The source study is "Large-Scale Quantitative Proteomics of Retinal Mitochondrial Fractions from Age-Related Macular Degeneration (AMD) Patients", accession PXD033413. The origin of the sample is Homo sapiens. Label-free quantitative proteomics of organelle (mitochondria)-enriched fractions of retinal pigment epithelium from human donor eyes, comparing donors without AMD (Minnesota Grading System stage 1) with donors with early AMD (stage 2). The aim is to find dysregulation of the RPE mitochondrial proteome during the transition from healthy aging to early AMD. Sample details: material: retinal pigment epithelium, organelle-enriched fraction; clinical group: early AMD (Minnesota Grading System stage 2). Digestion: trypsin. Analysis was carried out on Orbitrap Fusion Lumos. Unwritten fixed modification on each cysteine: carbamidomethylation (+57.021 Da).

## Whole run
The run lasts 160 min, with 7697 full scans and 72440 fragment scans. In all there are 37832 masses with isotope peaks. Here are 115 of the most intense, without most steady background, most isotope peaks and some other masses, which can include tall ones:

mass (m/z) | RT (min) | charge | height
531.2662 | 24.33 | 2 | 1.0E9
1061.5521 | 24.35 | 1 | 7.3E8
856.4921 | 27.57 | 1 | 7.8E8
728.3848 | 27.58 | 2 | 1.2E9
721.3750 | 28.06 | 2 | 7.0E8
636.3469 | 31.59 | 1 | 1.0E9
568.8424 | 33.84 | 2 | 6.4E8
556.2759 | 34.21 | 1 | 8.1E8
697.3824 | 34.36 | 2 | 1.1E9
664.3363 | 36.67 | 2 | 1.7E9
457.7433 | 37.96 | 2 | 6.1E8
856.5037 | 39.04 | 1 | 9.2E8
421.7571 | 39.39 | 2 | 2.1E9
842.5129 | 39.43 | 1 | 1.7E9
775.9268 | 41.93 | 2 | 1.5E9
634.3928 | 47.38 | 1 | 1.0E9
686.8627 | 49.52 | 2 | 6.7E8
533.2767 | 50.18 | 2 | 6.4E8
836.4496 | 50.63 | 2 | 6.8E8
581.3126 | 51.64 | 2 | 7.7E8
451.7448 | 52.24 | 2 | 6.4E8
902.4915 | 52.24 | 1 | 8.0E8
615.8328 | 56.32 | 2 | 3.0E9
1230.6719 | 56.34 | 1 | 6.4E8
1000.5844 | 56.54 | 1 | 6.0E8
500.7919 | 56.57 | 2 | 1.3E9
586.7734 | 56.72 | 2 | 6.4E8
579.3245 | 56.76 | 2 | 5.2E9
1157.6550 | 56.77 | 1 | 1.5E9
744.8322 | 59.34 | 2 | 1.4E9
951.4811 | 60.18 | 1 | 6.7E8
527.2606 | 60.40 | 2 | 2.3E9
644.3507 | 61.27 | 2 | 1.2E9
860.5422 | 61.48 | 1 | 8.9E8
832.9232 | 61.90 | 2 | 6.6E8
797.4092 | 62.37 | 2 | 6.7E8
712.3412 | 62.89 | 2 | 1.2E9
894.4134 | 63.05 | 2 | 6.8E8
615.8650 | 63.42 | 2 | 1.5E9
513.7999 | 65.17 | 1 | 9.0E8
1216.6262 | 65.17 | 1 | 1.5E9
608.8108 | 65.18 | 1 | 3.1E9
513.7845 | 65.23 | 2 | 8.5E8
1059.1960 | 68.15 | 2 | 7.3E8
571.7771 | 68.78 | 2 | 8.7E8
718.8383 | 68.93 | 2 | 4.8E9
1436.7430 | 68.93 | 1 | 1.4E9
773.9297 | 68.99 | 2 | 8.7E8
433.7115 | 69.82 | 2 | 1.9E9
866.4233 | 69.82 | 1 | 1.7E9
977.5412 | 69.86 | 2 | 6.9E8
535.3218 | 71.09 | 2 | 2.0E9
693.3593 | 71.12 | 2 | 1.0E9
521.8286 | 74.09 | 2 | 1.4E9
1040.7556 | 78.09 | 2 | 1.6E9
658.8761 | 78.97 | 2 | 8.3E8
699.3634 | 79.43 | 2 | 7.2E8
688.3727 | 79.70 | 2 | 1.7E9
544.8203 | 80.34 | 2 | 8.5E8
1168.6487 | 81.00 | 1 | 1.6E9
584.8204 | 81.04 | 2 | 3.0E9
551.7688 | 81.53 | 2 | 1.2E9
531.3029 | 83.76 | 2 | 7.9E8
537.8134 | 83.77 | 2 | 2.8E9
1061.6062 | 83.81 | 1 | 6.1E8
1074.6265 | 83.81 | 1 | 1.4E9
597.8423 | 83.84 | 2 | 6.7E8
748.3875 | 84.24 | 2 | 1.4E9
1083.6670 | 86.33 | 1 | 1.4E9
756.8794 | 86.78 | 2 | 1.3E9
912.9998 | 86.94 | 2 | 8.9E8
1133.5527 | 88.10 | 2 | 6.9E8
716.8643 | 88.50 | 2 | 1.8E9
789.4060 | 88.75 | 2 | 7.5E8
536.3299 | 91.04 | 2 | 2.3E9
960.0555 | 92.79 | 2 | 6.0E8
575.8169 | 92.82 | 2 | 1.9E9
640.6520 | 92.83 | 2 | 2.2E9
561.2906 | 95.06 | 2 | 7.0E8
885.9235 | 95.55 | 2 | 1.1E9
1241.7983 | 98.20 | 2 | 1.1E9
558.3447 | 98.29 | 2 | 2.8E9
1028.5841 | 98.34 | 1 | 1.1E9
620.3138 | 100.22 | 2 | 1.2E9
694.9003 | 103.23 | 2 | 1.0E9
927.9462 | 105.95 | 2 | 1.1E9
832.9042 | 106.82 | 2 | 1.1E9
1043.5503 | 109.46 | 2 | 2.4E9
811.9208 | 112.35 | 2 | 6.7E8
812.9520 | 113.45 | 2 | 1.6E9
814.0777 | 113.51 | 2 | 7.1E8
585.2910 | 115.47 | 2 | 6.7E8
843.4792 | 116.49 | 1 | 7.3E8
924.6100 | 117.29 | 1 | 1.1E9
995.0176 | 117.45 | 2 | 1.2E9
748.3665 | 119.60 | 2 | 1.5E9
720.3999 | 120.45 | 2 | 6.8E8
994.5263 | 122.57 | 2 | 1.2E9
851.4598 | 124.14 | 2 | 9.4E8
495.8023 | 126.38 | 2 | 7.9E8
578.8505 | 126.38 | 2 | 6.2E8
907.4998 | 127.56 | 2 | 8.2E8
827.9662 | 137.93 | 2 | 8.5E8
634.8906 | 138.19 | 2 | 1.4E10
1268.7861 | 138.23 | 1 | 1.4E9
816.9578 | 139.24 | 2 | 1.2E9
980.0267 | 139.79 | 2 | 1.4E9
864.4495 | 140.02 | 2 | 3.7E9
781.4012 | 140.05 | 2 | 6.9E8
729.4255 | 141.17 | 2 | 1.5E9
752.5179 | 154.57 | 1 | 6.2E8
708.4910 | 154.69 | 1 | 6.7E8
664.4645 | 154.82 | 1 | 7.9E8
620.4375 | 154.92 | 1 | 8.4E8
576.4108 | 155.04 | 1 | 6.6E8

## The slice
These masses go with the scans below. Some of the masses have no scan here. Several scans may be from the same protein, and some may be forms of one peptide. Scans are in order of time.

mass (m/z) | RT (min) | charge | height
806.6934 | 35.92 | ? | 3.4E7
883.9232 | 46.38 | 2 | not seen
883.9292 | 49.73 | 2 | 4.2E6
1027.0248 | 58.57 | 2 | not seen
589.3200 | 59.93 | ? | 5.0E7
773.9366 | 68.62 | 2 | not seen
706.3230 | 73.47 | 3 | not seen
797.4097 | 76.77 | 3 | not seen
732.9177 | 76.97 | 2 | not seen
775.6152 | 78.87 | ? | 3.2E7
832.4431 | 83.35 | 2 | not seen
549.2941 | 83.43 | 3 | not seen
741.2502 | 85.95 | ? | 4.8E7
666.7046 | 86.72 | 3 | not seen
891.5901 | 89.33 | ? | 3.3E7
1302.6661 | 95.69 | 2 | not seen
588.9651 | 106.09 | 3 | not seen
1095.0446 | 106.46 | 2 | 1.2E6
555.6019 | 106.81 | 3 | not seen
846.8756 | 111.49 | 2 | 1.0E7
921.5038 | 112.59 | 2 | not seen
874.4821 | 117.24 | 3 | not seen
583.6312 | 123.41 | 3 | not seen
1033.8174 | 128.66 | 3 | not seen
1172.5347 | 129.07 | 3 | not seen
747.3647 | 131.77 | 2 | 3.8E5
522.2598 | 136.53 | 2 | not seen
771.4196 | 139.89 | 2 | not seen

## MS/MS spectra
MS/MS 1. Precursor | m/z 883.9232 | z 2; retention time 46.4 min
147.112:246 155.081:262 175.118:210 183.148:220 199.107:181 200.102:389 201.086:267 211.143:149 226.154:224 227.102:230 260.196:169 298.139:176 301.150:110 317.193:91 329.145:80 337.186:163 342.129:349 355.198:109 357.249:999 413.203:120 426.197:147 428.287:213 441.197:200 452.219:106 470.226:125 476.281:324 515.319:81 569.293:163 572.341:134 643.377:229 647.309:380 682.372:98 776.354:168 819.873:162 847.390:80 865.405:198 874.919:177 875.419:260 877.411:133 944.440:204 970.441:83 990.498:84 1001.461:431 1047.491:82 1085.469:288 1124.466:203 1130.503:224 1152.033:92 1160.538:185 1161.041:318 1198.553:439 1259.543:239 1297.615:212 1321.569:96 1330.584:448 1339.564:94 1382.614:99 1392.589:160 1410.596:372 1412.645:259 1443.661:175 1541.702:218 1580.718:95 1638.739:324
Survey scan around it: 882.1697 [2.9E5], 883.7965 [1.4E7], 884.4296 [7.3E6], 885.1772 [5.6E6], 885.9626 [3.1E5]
Likeliest peptide: KPEDVLDD[Dehydrated]DDAGSAPLK - unlikely, 30%; or KPEDVLDDD[Dehydrated]DAGSAPLK - unlikely, 25%; or KPEDVLDDDD[Dehydrated]AGSAPLK - unlikely, 25%; or KPEDVLD[Dehydrated]DDDAGSAPLK - unlikely, 5%
The fragments leave the site open.
Source protein: Basigin (BSG, P35613)
Marked peaks, assuming the first: y1 = 147.11, int. PL-CO = 183.15, int. PE-CO = 199.11, int. PL = 211.14, b2 = 226.15, int. PE = 227.10, y2 = 260.20, b3-H2O = 337.19, int. PED = 342.13, b3 = 355.20, y3 = 357.25, y4 = 428.29, int. PEDV = 441.20, b4-H2O = 452.22, b4 = 470.23, y5 = 515.32, b5 = 569.29, y6 = 572.34, y7 = 643.38, b6 = 682.37, y16^2 = 819.87, parent-H2O^2 = 874.92, parent-NH3^2 = 875.42, y10 = 970.44, y11 = 1085.47, b10 = 1124.47, y12 = 1198.55, y13 = 1297.62, b13-H2O = 1321.57, b13 = 1339.56, b14-H2O = 1392.59, b14 = 1410.60, y14 = 1412.65, y15 = 1541.70, y16 = 1638.74

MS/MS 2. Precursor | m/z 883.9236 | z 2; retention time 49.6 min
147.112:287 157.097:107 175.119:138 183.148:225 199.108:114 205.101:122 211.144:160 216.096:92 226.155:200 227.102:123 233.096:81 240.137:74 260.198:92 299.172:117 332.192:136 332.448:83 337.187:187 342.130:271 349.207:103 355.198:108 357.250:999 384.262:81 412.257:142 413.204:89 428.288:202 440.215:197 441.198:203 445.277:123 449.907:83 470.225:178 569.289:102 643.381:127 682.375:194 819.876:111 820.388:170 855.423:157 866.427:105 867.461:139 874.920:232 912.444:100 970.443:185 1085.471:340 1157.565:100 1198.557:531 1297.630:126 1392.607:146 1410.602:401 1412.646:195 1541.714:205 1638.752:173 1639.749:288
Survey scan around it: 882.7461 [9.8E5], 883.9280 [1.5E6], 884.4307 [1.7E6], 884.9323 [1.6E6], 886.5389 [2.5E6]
Likeliest peptide: KPEDVLDDD[Dehydrated]DAGSAPLK - possible, 45%; or KPEDVLDDDD[Dehydrated]AGSAPLK - possible, 45%
The fragments leave the site open.
Source protein: Basigin (BSG, P35613)
Marked peaks, assuming the first: y1 = 147.11, int. PL-CO = 183.15, int. PE-CO = 199.11, int. PL = 211.14, int. AGS = 216.10, b2 = 226.16, int. PE = 227.10, y2 = 260.20, b3-H2O = 337.19, int. PED = 342.13, b3 = 355.20, y3 = 357.25, y4 = 428.29, int. PEDV = 441.20, b4 = 470.23, b5 = 569.29, y7 = 643.38, b6 = 682.38, y16^2 = 819.88, y9 = 855.42, parent-H2O^2 = 874.92, b8 = 912.44, y10 = 970.44, y11 = 1085.47, y12 = 1198.56, y13 = 1297.63, b14-H2O = 1392.61, b14 = 1410.60, y14 = 1412.65, y15 = 1541.71, y16 = 1638.75, y16+i = 1639.75

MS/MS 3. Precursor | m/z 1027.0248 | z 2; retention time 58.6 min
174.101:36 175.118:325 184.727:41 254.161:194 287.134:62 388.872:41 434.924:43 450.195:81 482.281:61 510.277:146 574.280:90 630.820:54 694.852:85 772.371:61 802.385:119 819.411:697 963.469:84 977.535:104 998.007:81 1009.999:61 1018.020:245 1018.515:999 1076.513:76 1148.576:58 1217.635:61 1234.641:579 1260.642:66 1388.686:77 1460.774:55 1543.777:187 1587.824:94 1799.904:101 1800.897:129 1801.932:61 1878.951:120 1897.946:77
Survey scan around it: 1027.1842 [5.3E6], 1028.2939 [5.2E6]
Likeliest peptide: RPGQAPPDQEALQVVYER - probable, 90%
Source protein: ADP-ribosylation factor-binding protein GGA2 (GGA2, Q9UJY4)
Marked peaks: y1 = 175.12, b2 = 254.16, y2-NH3 = 287.13, y3-NH3 = 450.20, a5 = 482.28, b5 = 510.28, b11^2 = 574.28, b12^2 = 630.82, b13^2 = 694.85, b8-NH3 = 802.39, b8 = 819.41, y8 = 977.54, parent-H2O^2 = 1018.02, parent-NH3^2 = 1018.52, b10 = 1076.51, y10-NH3 = 1217.64, y10 = 1234.64, b12 = 1260.64, b13 = 1388.69, y13 = 1543.78, y16 = 1799.90, y16+i = 1800.90, b17 = 1878.95

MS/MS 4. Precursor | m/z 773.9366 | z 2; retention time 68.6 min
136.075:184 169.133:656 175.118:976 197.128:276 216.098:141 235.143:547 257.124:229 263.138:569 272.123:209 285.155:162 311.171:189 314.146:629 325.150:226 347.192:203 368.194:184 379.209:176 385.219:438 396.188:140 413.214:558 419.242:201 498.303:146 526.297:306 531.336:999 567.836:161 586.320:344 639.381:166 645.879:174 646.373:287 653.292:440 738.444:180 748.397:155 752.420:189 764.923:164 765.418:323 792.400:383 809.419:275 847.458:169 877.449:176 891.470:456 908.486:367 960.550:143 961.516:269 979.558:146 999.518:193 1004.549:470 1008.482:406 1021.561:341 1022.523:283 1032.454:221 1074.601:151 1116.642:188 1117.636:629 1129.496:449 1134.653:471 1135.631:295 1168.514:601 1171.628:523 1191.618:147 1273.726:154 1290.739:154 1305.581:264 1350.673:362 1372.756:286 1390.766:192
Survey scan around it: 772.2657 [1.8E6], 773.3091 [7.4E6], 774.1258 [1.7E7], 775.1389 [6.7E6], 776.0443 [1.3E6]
Likeliest peptide: GAQGVILVYDVTRR - confident, 99%
Source protein: Ras-related protein Rab-18 (RAB18, Q9NP72)
Marked peaks: imm(Y) = 136.08, y1 = 175.12, int. VY-CO = 235.14, b3 = 257.12, int. VY = 263.14, int. QGV = 285.16, b4 = 314.15, a5 = 385.22, b5-NH3 = 396.19, b5 = 413.21, a6 = 498.30, b6 = 526.30, y4 = 531.34, y9^2 = 567.84, b7 = 639.38, y11^2 = 645.88, y5 = 646.37, b8 = 738.44, parent-H2O^2 = 764.92, parent-NH3^2 = 765.42, y6-NH3 = 792.40, y6 = 809.42, y7-NH3 = 891.47, y7 = 908.49, b10-NH3 = 999.52, y8-NH3 = 1004.55, y8 = 1021.56, y9-H2O = 1116.64, y9-NH3 = 1117.64, y9 = 1134.65, y11-NH3 = 1273.73, y11 = 1290.74, b13 = 1372.76

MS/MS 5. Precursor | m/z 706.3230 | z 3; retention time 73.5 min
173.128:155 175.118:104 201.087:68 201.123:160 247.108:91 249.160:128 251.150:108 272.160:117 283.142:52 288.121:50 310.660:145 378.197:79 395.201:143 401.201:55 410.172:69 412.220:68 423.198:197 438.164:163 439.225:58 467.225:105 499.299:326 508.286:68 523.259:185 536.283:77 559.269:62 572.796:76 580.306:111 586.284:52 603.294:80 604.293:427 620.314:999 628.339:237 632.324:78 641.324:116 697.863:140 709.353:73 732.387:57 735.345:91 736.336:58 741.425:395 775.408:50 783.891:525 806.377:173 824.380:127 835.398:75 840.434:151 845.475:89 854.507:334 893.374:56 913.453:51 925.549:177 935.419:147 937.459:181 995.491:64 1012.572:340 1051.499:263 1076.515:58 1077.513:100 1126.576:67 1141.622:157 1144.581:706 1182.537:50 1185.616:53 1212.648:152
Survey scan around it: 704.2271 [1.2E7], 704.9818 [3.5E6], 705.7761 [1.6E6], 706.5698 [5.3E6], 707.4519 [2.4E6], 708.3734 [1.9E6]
Likeliest peptide: SELHIEN[Deamidated]LNMEADPGQYR - confident, 98%
Source protein: Basigin (BSG, P35613)
Marked peaks: y1 = 175.12, int. PGQ = 283.14, y5^2 = 310.66, a4 = 439.23, b4 = 467.23, y4 = 523.26, b5 = 580.31, y5-NH3 = 603.29, y5 = 620.31, b6 = 709.35, y6 = 735.35, y7 = 806.38, b7 = 824.38, y8 = 935.42, b8 = 937.46, b9 = 1051.50, b10 = 1182.54

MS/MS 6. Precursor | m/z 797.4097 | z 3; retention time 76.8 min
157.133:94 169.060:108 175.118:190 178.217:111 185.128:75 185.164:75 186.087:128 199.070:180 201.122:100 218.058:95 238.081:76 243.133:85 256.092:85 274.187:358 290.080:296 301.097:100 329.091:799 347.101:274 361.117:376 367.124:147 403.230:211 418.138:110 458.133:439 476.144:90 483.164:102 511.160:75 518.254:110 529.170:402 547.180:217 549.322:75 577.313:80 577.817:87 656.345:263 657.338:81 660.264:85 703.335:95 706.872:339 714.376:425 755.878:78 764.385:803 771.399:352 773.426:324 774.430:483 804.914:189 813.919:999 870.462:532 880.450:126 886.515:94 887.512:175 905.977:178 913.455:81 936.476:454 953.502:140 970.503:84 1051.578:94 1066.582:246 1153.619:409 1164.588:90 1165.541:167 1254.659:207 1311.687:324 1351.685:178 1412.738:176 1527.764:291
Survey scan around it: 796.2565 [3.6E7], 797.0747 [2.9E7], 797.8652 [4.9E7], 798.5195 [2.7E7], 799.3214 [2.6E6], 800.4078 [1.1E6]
Likeliest peptide: none found

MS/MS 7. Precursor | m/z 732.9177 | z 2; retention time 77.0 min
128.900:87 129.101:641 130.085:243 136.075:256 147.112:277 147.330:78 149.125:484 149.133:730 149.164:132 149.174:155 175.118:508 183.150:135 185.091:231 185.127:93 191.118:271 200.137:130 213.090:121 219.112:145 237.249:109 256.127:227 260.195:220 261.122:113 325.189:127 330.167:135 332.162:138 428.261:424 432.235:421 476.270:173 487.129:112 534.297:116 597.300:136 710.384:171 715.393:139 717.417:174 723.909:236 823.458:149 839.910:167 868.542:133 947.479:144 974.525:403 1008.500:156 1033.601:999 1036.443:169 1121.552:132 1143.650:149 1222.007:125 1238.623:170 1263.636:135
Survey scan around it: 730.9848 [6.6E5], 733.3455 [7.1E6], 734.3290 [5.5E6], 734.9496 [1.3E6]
Likeliest peptide: AFGRPILLSSTFR - confident, 99%
Source protein: ATP-binding cassette sub-family C member 9 (ABCC9, O60706)
Marked peaks: y1 = 175.12, a2 = 191.12, b2 = 219.11, b4 = 432.24, y5 = 597.30, y6 = 710.38, parent-H2O^2 = 723.91, y7 = 823.46, b8 = 868.54, y9 = 1033.60, b11 = 1143.65
Probably co-isolated: TTAAM[Oxidation]WALQTVEK (2+), giving y1 = 147.11, y4 = 476.27, y6 = 717.42, y8 = 974.53, y11 = 1263.64

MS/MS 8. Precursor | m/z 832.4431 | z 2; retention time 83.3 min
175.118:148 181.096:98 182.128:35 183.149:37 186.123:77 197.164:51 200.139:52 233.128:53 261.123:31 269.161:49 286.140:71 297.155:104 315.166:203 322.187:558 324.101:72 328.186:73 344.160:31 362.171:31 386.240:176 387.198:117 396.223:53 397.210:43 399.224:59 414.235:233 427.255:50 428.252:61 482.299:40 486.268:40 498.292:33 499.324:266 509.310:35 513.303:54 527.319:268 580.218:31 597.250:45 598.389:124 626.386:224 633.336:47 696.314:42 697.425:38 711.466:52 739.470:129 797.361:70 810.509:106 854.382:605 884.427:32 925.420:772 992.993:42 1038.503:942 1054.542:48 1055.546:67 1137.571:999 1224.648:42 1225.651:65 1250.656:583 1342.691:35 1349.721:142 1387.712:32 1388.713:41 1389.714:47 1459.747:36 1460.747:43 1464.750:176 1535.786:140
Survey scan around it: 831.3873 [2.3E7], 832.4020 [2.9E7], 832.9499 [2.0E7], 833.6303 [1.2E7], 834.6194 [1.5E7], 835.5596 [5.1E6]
Likeliest peptide: KADVIVLAGTVCDFR - confident, 99%
Source protein: 2-hydroxyacyl-CoA lyase 2 (ILVBL, A1L0T0)
Marked peaks: y1 = 175.12, b2-H2O = 182.13, b2 = 200.14, int. ADV = 286.14, b3-H2O = 297.16, b3 = 315.17, y2 = 322.19, int. DVI = 328.19, a4 = 386.24, b4-H2O = 396.22, b4-NH3 = 397.21, int. ADVI = 399.22, b4 = 414.24, int. DVIV = 427.26, a5 = 499.32, b5-H2O = 509.31, b5 = 527.32, y4-NH3 = 580.22, y4 = 597.25, a6 = 598.39, b6 = 626.39, y5 = 696.31, b7 = 739.47, y6 = 797.36, b8 = 810.51, y7 = 854.38, y8 = 925.42, y9 = 1038.50, y10 = 1137.57, y11 = 1250.66, b13 = 1342.69, y12 = 1349.72, y13 = 1464.75, y14 = 1535.79
Probably co-isolated: YCGKPYTYAYGLGLNHFVPDR (3+), giving b2 = 324.10, y3 = 387.20, y4 = 486.27, y5 = 633.34, y9 = 1054.54, y11 = 1224.65, y12 = 1387.71

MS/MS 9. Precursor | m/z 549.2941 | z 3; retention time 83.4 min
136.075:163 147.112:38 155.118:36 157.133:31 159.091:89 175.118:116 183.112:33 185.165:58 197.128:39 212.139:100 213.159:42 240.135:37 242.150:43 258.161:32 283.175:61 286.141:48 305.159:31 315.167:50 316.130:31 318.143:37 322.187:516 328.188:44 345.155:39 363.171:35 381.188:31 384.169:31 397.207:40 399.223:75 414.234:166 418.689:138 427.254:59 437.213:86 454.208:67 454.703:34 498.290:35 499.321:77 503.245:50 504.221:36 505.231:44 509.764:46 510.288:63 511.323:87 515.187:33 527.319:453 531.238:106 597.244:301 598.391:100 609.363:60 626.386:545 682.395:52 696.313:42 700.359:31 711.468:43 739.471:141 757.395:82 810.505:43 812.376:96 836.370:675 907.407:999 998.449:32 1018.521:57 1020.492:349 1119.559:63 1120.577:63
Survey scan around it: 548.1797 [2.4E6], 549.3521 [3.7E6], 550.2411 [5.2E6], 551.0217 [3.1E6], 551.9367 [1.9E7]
Compared with scan 8, the neutral mass is about 18.01 Da lighter. Recurring here: scan 8's b5, b6, b7, b8, y1, y2, y4 and y5. Shifted by that mass: that scan's y7 to 836.37, y8 to 907.41, y9 to 1020.49, y10 to 1119.56.
Likeliest peptide: KADVIVLAGT[Dehydrated]VCDFR - probable, 90%
Source protein: 2-hydroxyacyl-CoA lyase 2 (ILVBL, A1L0T0)
Marked peaks: y1 = 175.12, b2-NH3 = 183.11, int. VI-CO = 185.17, int. VI = 213.16, int. GT[Dehydrated]V = 240.14, int. LAG = 242.15, int. ADV = 286.14, y2-NH3 = 305.16, b3 = 315.17, y2 = 322.19, int. DVI = 328.19, b4-NH3 = 397.21, int. ADVI = 399.22, b4 = 414.23, y7^2 = 418.69, int. DVIV = 427.25, y3 = 437.21, y8^2 = 454.21, a5 = 499.32, b5-NH3 = 510.29, b5 = 527.32, y4 = 597.24, a6 = 598.39, b6-NH3 = 609.36, b6 = 626.39, y5 = 696.31, b7 = 739.47, b8 = 810.51, y7 = 836.37, y8 = 907.41, y9 = 1020.49, y10 = 1119.56

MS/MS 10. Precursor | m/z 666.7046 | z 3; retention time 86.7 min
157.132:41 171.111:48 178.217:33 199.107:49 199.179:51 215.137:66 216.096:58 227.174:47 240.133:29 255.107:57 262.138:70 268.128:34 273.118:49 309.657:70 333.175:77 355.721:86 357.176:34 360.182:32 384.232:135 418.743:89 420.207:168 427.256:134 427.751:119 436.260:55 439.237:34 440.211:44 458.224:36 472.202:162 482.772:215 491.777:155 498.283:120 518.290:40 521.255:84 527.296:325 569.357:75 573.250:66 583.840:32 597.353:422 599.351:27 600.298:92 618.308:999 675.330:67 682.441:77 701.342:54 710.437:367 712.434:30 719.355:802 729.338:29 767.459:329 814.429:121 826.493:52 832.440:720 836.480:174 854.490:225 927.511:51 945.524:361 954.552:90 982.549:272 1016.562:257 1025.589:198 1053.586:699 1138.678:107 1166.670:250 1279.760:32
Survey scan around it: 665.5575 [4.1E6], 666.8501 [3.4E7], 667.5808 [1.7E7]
Likeliest peptide: RPLMVLGSQALLTPTSADK - confident, 99%
Source protein: 2-hydroxyacyl-CoA lyase 2 (ILVBL, A1L0T0)
Marked peaks: int. LG = 171.11, int. TP = 199.11, int. LL-CO = 199.18, int. LT = 215.14, int. SQ = 216.10, int. LL = 227.17, int. GSQ-H2O = 255.11, y2 = 262.14, int. GSQ = 273.12, y6^2 = 309.66, y3 = 333.18, b6^2 = 355.72, int. PTSA = 357.18, y7^2 = 360.18, b7^2 = 384.23, b8-H2O^2 = 418.74, y4 = 420.21, b8^2 = 427.75, int. PTSAD = 472.20, b9-H2O^2 = 482.77, b9^2 = 491.78, b4 = 498.28, b10-H2O^2 = 518.29, y5 = 521.26, b10^2 = 527.30, a5 = 569.36, b11^2 = 583.84, b5 = 597.35, y6-H2O = 600.30, y6 = 618.31, a6 = 682.44, y7-H2O = 701.34, b6 = 710.44, y7 = 719.36, b7 = 767.46, y8-H2O = 814.43, a8 = 826.49, y8 = 832.44, b8-H2O = 836.48, b8 = 854.49, y9-H2O = 927.51, y9 = 945.52, a9 = 954.55, b9 = 982.55, y10 = 1016.56, a10 = 1025.59, b10 = 1053.59, a11 = 1138.68, b11 = 1166.67, b12 = 1279.76

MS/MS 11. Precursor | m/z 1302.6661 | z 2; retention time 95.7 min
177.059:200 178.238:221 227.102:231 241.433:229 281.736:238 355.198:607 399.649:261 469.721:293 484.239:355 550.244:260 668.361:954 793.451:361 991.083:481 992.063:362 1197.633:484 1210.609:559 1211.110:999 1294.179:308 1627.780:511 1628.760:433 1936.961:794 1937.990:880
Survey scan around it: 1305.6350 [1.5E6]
Likeliest peptide: ALPEKEPLVSDNNPYSSFGATLVR - possible, 60%
Source protein: Melanoregulin (MREG, Q8N565), if the peptide is right
Marked peaks: int. PEK = 355.20, int. PEKE = 484.24, b6 = 668.36, y11 = 1197.63, y22^2 = 1210.61, y22^2+i = 1211.11, parent-NH3^2 = 1294.18, y15 = 1627.78, y18 = 1936.96

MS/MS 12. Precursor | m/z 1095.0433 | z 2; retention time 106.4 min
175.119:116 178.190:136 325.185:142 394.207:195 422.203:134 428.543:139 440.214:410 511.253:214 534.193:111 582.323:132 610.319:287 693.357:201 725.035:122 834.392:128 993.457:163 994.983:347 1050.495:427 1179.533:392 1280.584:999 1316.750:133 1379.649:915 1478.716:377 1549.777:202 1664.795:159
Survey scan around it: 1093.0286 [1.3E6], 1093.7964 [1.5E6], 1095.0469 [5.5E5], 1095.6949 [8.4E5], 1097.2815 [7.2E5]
Likeliest peptide: SLPGGLDAVVTEGGENFSVGQR - confident, 99%
Source protein: ATP-binding cassette sub-family C member 9 (ABCC9, O60706)
Marked peaks: y1 = 175.12, int. LPGG = 325.19, b5-H2O = 394.21, int. PGGLD = 440.21, int. PGGLDA = 511.25, y6 = 693.36, y9 = 993.46, y20^2 = 994.98, y10 = 1050.50, y11 = 1179.53, y12 = 1280.58, y13 = 1379.65, y14 = 1478.72, y15 = 1549.78, y16 = 1664.80

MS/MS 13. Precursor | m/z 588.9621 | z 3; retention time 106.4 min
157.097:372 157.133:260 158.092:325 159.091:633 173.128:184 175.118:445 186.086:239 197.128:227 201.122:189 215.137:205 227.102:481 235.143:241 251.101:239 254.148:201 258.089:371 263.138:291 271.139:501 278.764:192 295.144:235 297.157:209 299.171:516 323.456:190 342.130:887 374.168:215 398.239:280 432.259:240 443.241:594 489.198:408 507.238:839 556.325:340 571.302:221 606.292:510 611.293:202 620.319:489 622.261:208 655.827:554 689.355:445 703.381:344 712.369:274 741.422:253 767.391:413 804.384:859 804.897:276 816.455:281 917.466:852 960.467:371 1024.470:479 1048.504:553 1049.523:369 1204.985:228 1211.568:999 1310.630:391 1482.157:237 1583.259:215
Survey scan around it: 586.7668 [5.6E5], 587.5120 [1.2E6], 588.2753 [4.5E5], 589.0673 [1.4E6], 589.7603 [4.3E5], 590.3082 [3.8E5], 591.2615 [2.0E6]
Likeliest peptide: AAVETLGVPCFLGGM[Oxidation]AR - probable, 90%
Source protein: 2-hydroxyacyl-CoA lyase 2 (ILVBL, A1L0T0)
Marked peaks: y1-NH3 = 158.09, y1 = 175.12, y5-CH4SO = 443.24, y5 = 507.24, y6-CH4SO = 556.33, y6 = 620.32, b8 = 741.42, y7 = 767.39, y9 = 1024.47
Probably co-isolated: GVNAIVYMIDAADREK (3+), giving b2 = 157.10, b3 = 271.14, y3 = 432.26, y6 = 689.36, y7 = 804.38, y8 = 917.47

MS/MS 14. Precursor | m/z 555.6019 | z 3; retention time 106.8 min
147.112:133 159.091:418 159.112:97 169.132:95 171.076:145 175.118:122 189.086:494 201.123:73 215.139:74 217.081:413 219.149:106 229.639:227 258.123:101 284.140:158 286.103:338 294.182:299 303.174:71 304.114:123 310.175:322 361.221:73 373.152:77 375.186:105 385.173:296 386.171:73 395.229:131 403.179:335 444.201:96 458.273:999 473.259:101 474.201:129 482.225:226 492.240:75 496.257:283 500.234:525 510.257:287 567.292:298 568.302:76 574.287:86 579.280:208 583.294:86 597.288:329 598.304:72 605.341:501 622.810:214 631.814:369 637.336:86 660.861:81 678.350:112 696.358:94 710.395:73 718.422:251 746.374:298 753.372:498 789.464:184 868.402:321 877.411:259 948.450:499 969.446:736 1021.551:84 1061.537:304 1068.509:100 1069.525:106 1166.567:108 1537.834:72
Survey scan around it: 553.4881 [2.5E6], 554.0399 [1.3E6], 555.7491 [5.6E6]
Likeliest peptide: SESVPPVTDWAWYK - confident, 99%
Source protein: Basigin (BSG, P35613)
Marked peaks: y1 = 147.11, imm(W) = 159.09, a2 = 189.09, int. VT = 201.12, b2 = 217.08, int. WA = 258.12, b3-H2O = 286.10, int. VPP = 294.18, b3 = 304.11, y2 = 310.18, int. DWA = 373.15, a4 = 375.19, b4-H2O = 385.17, int. PPVT = 395.23, b4 = 403.18, int. WAW = 444.20, int. TDWA = 474.20, b5-H2O = 482.23, y3 = 496.26, b5 = 500.23, int. PPVTD = 510.26, y4 = 567.29, y9-H2O^2 = 574.29, b6-H2O = 579.28, y9^2 = 583.29, b6 = 597.29, y10-H2O^2 = 622.81, y10^2 = 631.81, b7-H2O = 678.35, b7 = 696.36, y5 = 753.37, y6 = 868.40, y7 = 969.45, y8 = 1068.51
Probably co-isolated: KPLEDYMALFPSVR (3+), giving y1 = 175.12, y3 = 361.22, y4 = 458.27, y5 = 605.34, y6 = 718.42, b6 = 746.37, y7 = 789.46, b7 = 877.41, b8 = 948.45, b9 = 1061.54

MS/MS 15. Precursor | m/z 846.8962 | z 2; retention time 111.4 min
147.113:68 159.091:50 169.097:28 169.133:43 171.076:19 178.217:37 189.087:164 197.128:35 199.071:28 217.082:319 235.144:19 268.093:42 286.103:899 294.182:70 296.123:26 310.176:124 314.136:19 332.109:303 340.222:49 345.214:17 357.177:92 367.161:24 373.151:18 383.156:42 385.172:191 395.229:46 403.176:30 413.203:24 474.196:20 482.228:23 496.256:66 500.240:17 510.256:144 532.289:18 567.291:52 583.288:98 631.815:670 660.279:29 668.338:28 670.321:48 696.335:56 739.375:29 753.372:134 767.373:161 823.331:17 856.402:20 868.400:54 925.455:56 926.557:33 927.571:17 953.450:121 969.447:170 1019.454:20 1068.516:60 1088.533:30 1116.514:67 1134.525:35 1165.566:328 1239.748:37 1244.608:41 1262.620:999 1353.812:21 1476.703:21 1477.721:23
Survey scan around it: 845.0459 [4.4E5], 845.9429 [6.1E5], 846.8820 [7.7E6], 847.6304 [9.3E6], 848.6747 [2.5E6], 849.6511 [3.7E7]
Relative to scan 14, the neutral mass is about 27.99 Da heavier. Shared peaks include that scan's y3, y4, y5, y6, y7, y8, y9^2 and y10^2. Shifted by that mass: scan 14's b3 to 332.11.
Likeliest peptide: SES[Formyl]VPPVTDWAWYK - probable, 85%
Source protein: Basigin (BSG, P35613)
Marked peaks: y1 = 147.11, imm(W) = 159.09, int. VP-CO = 169.13, a2 = 189.09, int. VP = 197.13, b2-H2O = 199.07, b2 = 217.08, int. VPP = 294.18, y2 = 310.18, b3 = 332.11, int. DWA = 373.15, int. PPVT = 395.23, int. PVTD = 413.20, int. TDWA = 474.20, y3 = 496.26, int. PPVTD = 510.26, y4 = 567.29, y9^2 = 583.29, y10^2 = 631.82, int. PVTDWA = 670.32, int. PPVTDW = 696.34, y5 = 753.37, y6 = 868.40, y7 = 969.45, y8 = 1068.52, y9 = 1165.57, y10-H2O = 1244.61, y10 = 1262.62, y12 = 1476.70

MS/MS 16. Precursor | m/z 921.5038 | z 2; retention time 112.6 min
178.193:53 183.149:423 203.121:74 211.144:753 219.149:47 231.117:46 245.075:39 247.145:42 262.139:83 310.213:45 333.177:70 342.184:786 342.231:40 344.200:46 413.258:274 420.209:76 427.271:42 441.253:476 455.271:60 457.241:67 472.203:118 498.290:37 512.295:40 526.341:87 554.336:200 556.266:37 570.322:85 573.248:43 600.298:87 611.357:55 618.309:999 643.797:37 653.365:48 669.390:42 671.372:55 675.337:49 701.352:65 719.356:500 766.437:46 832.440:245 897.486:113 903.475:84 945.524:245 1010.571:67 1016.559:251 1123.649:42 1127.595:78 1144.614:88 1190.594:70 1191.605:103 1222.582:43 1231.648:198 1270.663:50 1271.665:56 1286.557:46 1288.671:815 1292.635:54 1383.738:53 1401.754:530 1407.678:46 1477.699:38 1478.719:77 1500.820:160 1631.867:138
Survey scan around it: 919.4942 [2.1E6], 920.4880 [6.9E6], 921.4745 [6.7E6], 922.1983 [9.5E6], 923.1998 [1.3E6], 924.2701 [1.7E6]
Compared with scan 10, the neutral mass is about 156.10 Da lighter. Shared peaks include scan 10's y2, y3, y4, y6, y7, y8, y9 and y10. Moved by the same mass: that scan's b4 to 342.18 (b3 here), b5 to 441.25 (b4 here), b6 to 554.34 (b5 here), b7 to 611.36 (b6 here), b10 to 897.49 (b9 here).
Likeliest peptide: PLMVLGSQALLTPTSADK - confident, 99%
Source protein: 2-hydroxyacyl-CoA lyase 2 (ILVBL, A1L0T0)
Marked peaks: a2 = 183.15, int. MV-CO = 203.12, b2 = 211.14, int. MV = 231.12, y2 = 262.14, y3 = 333.18, b3 = 342.18, int. LMV = 344.20, a4 = 413.26, y4 = 420.21, b4 = 441.25, int. PTSAD = 472.20, a5 = 526.34, b5 = 554.34, y6-H2O = 600.30, b6 = 611.36, y6 = 618.31, y7-H2O = 701.35, y7 = 719.36, y8 = 832.44, b9 = 897.49, y9 = 945.52, b10 = 1010.57, y10 = 1016.56, b11 = 1123.65, y11-NH3 = 1127.60, y11 = 1144.61, y12 = 1231.65, y13-H2O = 1270.66, y13-H2O+i = 1271.67, y13 = 1288.67, y14-H2O = 1383.74, y14 = 1401.75, y15 = 1500.82, y16 = 1631.87

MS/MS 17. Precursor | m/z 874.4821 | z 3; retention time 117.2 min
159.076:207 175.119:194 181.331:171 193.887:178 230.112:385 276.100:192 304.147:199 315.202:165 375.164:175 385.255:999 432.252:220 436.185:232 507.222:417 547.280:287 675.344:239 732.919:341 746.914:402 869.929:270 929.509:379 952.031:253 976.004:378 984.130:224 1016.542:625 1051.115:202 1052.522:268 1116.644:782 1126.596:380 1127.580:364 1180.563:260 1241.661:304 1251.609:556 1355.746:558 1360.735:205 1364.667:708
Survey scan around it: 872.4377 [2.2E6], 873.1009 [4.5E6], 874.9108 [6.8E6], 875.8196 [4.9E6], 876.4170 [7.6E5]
Likeliest peptide: AHGVRFIFTLVGGHISPLLVACEK - probable, 90%
Source protein: 2-hydroxyacyl-CoA lyase 2 (ILVBL, A1L0T0)
Marked peaks: y3 = 436.19, y4 = 507.22, b14^2 = 746.91, y8 = 929.51, b18^2 = 952.03, y9 = 1016.54, b13 = 1355.75

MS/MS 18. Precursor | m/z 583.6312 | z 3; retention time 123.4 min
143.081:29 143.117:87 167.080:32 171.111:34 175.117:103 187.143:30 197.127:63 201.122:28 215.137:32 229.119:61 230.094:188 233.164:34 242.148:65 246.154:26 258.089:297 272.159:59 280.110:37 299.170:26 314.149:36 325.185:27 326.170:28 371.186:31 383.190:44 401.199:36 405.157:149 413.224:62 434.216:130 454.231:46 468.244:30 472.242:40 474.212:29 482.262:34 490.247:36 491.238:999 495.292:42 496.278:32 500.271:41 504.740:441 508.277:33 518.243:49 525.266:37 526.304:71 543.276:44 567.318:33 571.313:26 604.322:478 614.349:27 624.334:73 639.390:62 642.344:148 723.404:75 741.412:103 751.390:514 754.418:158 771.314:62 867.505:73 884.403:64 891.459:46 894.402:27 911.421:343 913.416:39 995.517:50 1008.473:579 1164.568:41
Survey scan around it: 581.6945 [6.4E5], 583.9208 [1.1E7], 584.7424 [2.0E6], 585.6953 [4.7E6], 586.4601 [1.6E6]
Against scan 13, this peptide measures about 15.99 Da lighter. Recurring here: that scan's b8 and y1. Moved by the same mass: that scan's y5 to 491.24, y6 to 604.32, y7 to 751.39, y9 to 1008.47.
Likeliest peptide: AAVETLGVPCFLGGMAR - confident, 99%
Source protein: 2-hydroxyacyl-CoA lyase 2 (ILVBL, A1L0T0)
Marked peaks: b2 = 143.08, int. AV-CO = 143.12, int. AV = 171.11, y1 = 175.12, int. TL-CO = 187.14, int. VP = 197.13, int. VE-CO = 201.12, int. TL = 215.14, int. VE = 229.12, int. PC-CO = 230.09, b3 = 242.15, y2 = 246.15, int. PC = 258.09, int. TLG = 272.16, b4 = 371.19, int. AVET = 401.20, int. PCF = 405.16, y4 = 434.22, b5-H2O = 454.23, b5 = 472.24, y5-NH3 = 474.21, y5 = 491.24, y9^2 = 504.74, int. PCFL = 518.24, b6-H2O = 567.32, y6 = 604.32, a7 = 614.35, b7-H2O = 624.33, b7 = 642.34, b8-H2O = 723.40, b8 = 741.41, y7 = 751.39, y8-NH3 = 894.40, y8 = 911.42, y9 = 1008.47, y11 = 1164.57

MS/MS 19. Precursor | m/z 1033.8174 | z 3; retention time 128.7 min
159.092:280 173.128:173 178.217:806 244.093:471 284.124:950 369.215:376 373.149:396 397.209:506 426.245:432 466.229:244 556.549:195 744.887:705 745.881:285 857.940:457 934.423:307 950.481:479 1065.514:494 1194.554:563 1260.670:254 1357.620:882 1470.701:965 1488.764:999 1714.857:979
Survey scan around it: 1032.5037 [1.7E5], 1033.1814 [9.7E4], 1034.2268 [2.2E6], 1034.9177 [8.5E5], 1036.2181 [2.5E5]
Likeliest peptide: DQWGEYSCVFLPEPMGTANIQLHGPPR - possible, 60%
Source protein: Basigin (BSG, P35613), if the peptide is right
Marked peaks: imm(W) = 159.09, b2 = 244.09, int. WGE = 373.15, y4 = 426.25, y14^2 = 744.89, y16^2 = 857.94, y12 = 1260.67, b24-NH3^2 = 1357.62, y14 = 1488.76, y16 = 1714.86

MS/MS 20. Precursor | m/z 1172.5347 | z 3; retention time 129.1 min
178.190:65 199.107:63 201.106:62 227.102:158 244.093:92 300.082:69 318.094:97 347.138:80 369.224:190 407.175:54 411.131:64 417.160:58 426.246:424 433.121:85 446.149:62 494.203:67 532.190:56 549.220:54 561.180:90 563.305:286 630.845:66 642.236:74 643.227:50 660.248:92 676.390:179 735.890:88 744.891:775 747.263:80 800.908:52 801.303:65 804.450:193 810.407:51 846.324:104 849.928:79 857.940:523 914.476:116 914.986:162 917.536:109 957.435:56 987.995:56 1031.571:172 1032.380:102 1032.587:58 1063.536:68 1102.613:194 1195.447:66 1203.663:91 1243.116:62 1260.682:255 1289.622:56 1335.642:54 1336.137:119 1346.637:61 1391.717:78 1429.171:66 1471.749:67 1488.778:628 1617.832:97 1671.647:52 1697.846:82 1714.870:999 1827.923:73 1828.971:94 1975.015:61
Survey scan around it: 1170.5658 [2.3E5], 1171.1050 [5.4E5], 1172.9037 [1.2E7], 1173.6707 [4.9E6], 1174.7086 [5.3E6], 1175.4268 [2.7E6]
Likeliest peptide: VDSDDQWGEYSCVFLPEPMGTANIQLHGPPR - confident, 99%
Source protein: Basigin (BSG, P35613)
Marked peaks: int. PE-CO = 199.11, int. PE = 227.10, int. DQ = 244.09, int. DSD-H2O = 300.08, int. DSD = 318.09, int. SCV = 347.14, y3 = 369.22, int. CVF = 407.18, int. YSC = 411.13, b4 = 417.16, y4 = 426.25, int. DSDD = 433.12, int. SDDQ = 446.15, int. SCVF = 494.20, b5 = 532.19, y5 = 563.31, y12^2 = 630.85, b6-H2O = 642.24, b6-NH3 = 643.23, b6 = 660.25, y6 = 676.39, y14-H2O^2 = 735.89, y14^2 = 744.89, y15-NH3^2 = 800.91, y7 = 804.45, b7 = 846.32, y16^2 = 857.94, y17^2 = 914.48, y17^2+i = 914.99, y8 = 917.54, y9 = 1031.57, b9 = 1032.38, y10 = 1102.61, b10 = 1195.45, y11 = 1203.66, y12 = 1260.68, y24^2 = 1335.64, y24^2+i = 1336.14, y13 = 1391.72, y14-NH3 = 1471.75, y14 = 1488.78, y15 = 1617.83, b14-NH3 = 1671.65, y16-NH3 = 1697.85, y16 = 1714.87, y18 = 1975.02

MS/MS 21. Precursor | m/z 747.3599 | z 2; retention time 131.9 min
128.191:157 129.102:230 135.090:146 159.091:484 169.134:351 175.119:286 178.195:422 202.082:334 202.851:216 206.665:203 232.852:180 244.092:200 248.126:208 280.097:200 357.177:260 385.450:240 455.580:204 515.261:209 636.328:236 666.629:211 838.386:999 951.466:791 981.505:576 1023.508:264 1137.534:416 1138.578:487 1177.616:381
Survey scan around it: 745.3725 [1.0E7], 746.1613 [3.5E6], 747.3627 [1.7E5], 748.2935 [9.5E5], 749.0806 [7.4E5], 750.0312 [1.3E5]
Likeliest peptide: LDQWLSDWFQR - confident, 99%
Source protein: 1-phosphatidylinositol 4,5-bisphosphate phosphodiesterase delta-4 (PLCD4, Q9BRC7)
Marked peaks: imm(W) = 159.09, y1 = 175.12, b3 = 357.18, int. QWLS = 515.26, y4 = 636.33, y6 = 838.39, y7 = 951.47, y8 = 1137.53

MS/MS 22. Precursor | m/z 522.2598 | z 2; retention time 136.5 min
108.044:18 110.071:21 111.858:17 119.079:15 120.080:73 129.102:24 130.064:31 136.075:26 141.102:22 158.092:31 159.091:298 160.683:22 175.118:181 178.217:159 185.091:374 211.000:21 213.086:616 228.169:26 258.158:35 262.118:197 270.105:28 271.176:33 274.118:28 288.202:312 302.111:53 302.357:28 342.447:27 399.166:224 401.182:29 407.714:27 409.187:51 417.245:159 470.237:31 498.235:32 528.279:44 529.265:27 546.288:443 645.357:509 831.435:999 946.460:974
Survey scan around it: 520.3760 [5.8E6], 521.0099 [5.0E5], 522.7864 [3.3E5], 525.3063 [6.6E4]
Likeliest peptide: PDWVEELR - confident, 99%
Source protein: 2-hydroxyacyl-CoA lyase 2 (ILVBL, A1L0T0)
Marked peaks: y1-NH3 = 158.09, imm(W) = 159.09, y1 = 175.12, a2 = 185.09, b2 = 213.09, y2-NH3 = 271.18, int. DW-CO = 274.12, y2 = 288.20, int. DW = 302.11, b3 = 399.17, int. DWV = 401.18, y3 = 417.25, a4 = 470.24, b4 = 498.24, y4-H2O = 528.28, y4-NH3 = 529.27, y4 = 546.29, y5 = 645.36, y6 = 831.44, y7 = 946.46

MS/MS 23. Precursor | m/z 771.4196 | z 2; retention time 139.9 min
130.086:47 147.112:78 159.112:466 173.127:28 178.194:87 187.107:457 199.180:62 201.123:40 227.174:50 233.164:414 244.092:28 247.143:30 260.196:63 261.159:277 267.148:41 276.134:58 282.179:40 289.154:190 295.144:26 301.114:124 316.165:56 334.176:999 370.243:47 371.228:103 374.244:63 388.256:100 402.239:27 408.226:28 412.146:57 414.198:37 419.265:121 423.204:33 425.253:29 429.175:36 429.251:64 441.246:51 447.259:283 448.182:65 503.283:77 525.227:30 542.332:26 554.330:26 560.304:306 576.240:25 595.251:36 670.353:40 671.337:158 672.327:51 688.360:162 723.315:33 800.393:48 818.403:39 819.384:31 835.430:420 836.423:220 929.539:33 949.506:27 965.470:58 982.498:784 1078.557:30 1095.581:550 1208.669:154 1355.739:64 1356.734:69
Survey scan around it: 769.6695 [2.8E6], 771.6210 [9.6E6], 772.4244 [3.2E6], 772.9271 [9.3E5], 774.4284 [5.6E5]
Likeliest peptide: SVFIIFFQGDQLK - confident, 99%
Source protein: V-type proton ATPase 116 kDa subunit a 1 (ATP6V0A1, Q93050)
Marked peaks: y1-NH3 = 130.09, y1 = 147.11, a2 = 159.11, b2 = 187.11, int. II-CO = 199.18, int. II = 227.17, int. FI-CO = 233.16, int. DQ = 244.09, int. VF = 247.14, y2 = 260.20, int. FI = 261.16, int. FF-CO = 267.15, int. FQ = 276.13, int. FF = 295.14, int. QGD = 301.11, b3-H2O = 316.17, b3 = 334.18, y3-H2O = 370.24, y3-NH3 = 371.23, int. FII = 374.24, y3 = 388.26, int. IFF = 408.23, int. GDQL = 414.20, a4 = 419.27, int. FFQ = 423.20, int. QGDQ = 429.18, b4-H2O = 429.25, b4 = 447.26, int. FQGD = 448.18, y4 = 503.28, b5-H2O = 542.33, y5 = 560.30, y6-H2O = 670.35, y6-NH3 = 671.34, y6 = 688.36, y7-NH3 = 818.40, y7 = 835.43, y8-NH3 = 965.47, y8 = 982.50, y9-NH3 = 1078.56, y9 = 1095.58, y10 = 1208.67, y11 = 1355.74, y11+i = 1356.73

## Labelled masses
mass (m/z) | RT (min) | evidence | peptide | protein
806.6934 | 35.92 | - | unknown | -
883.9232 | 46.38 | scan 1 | KPEDVLDD[Dehydrated]DDAGSAPLK (site uncertain) | BSG
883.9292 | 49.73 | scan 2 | KPEDVLDDD[Dehydrated]DAGSAPLK (site uncertain) | BSG
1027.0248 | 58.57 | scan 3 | RPGQAPPDQEALQVVYER | GGA2
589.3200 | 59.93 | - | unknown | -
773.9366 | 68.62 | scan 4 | GAQGVILVYDVTRR | RAB18
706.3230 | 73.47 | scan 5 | SELHIEN[Deamidated]LNMEADPGQYR | BSG
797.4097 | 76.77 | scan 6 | unknown | -
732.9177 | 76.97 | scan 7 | AFGRPILLSSTFR | ABCC9
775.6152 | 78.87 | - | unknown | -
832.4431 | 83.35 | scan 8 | KADVIVLAGTVCDFR | ILVBL
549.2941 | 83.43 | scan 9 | KADVIVLAGT[Dehydrated]VCDFR | ILVBL
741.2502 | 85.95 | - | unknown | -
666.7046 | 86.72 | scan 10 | RPLMVLGSQALLTPTSADK | ILVBL
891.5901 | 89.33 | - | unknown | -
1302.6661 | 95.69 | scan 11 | ALPEKEPLVSDNNPYSSFGATLVR (uncertain) | MREG, if the peptide is right
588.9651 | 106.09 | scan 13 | AAVETLGVPCFLGGM[Oxidation]AR | ILVBL
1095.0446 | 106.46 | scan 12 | SLPGGLDAVVTEGGENFSVGQR | ABCC9
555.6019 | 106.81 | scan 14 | SESVPPVTDWAWYK | BSG
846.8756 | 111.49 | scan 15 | SES[Formyl]VPPVTDWAWYK | BSG
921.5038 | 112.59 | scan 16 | PLMVLGSQALLTPTSADK | ILVBL
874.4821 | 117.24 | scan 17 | AHGVRFIFTLVGGHISPLLVACEK | ILVBL
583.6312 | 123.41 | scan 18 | AAVETLGVPCFLGGMAR | ILVBL
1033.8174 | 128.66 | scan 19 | DQWGEYSCVFLPEPMGTANIQLHGPPR (uncertain) | BSG, if the peptide is right
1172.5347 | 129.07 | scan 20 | VDSDDQWGEYSCVFLPEPMGTANIQLHGPPR | BSG
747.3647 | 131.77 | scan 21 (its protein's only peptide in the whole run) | LDQWLSDWFQR | PLCD4 (rests on one peptide)
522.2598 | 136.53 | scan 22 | PDWVEELR | ILVBL
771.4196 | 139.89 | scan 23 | SVFIIFFQGDQLK | ATP6V0A1

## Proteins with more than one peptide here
- Scans 1, 2, 5, 14, 15 and 20: 4 peptides of Basigin (BSG, P35613). These scans cover residues 192-222, 244-257, 283-300 and 350-366 of its 385 residues. Scan 19 may belong here too.
- Scans 7 and 12: 2 peptides of ATP-binding cassette sub-family C member 9 (ABCC9, O60706). These scans cover residues 292-304 and 1433-1454 of its 1549 residues.
- Scans 8, 9, 10, 13, 16, 17, 18 and 22: 6 peptides of 2-hydroxyacyl-CoA lyase 2 (ILVBL, A1L0T0). These scans cover residues 64-87, 285-303, 306-322, 343-357 and 416-423 of its 632 residues.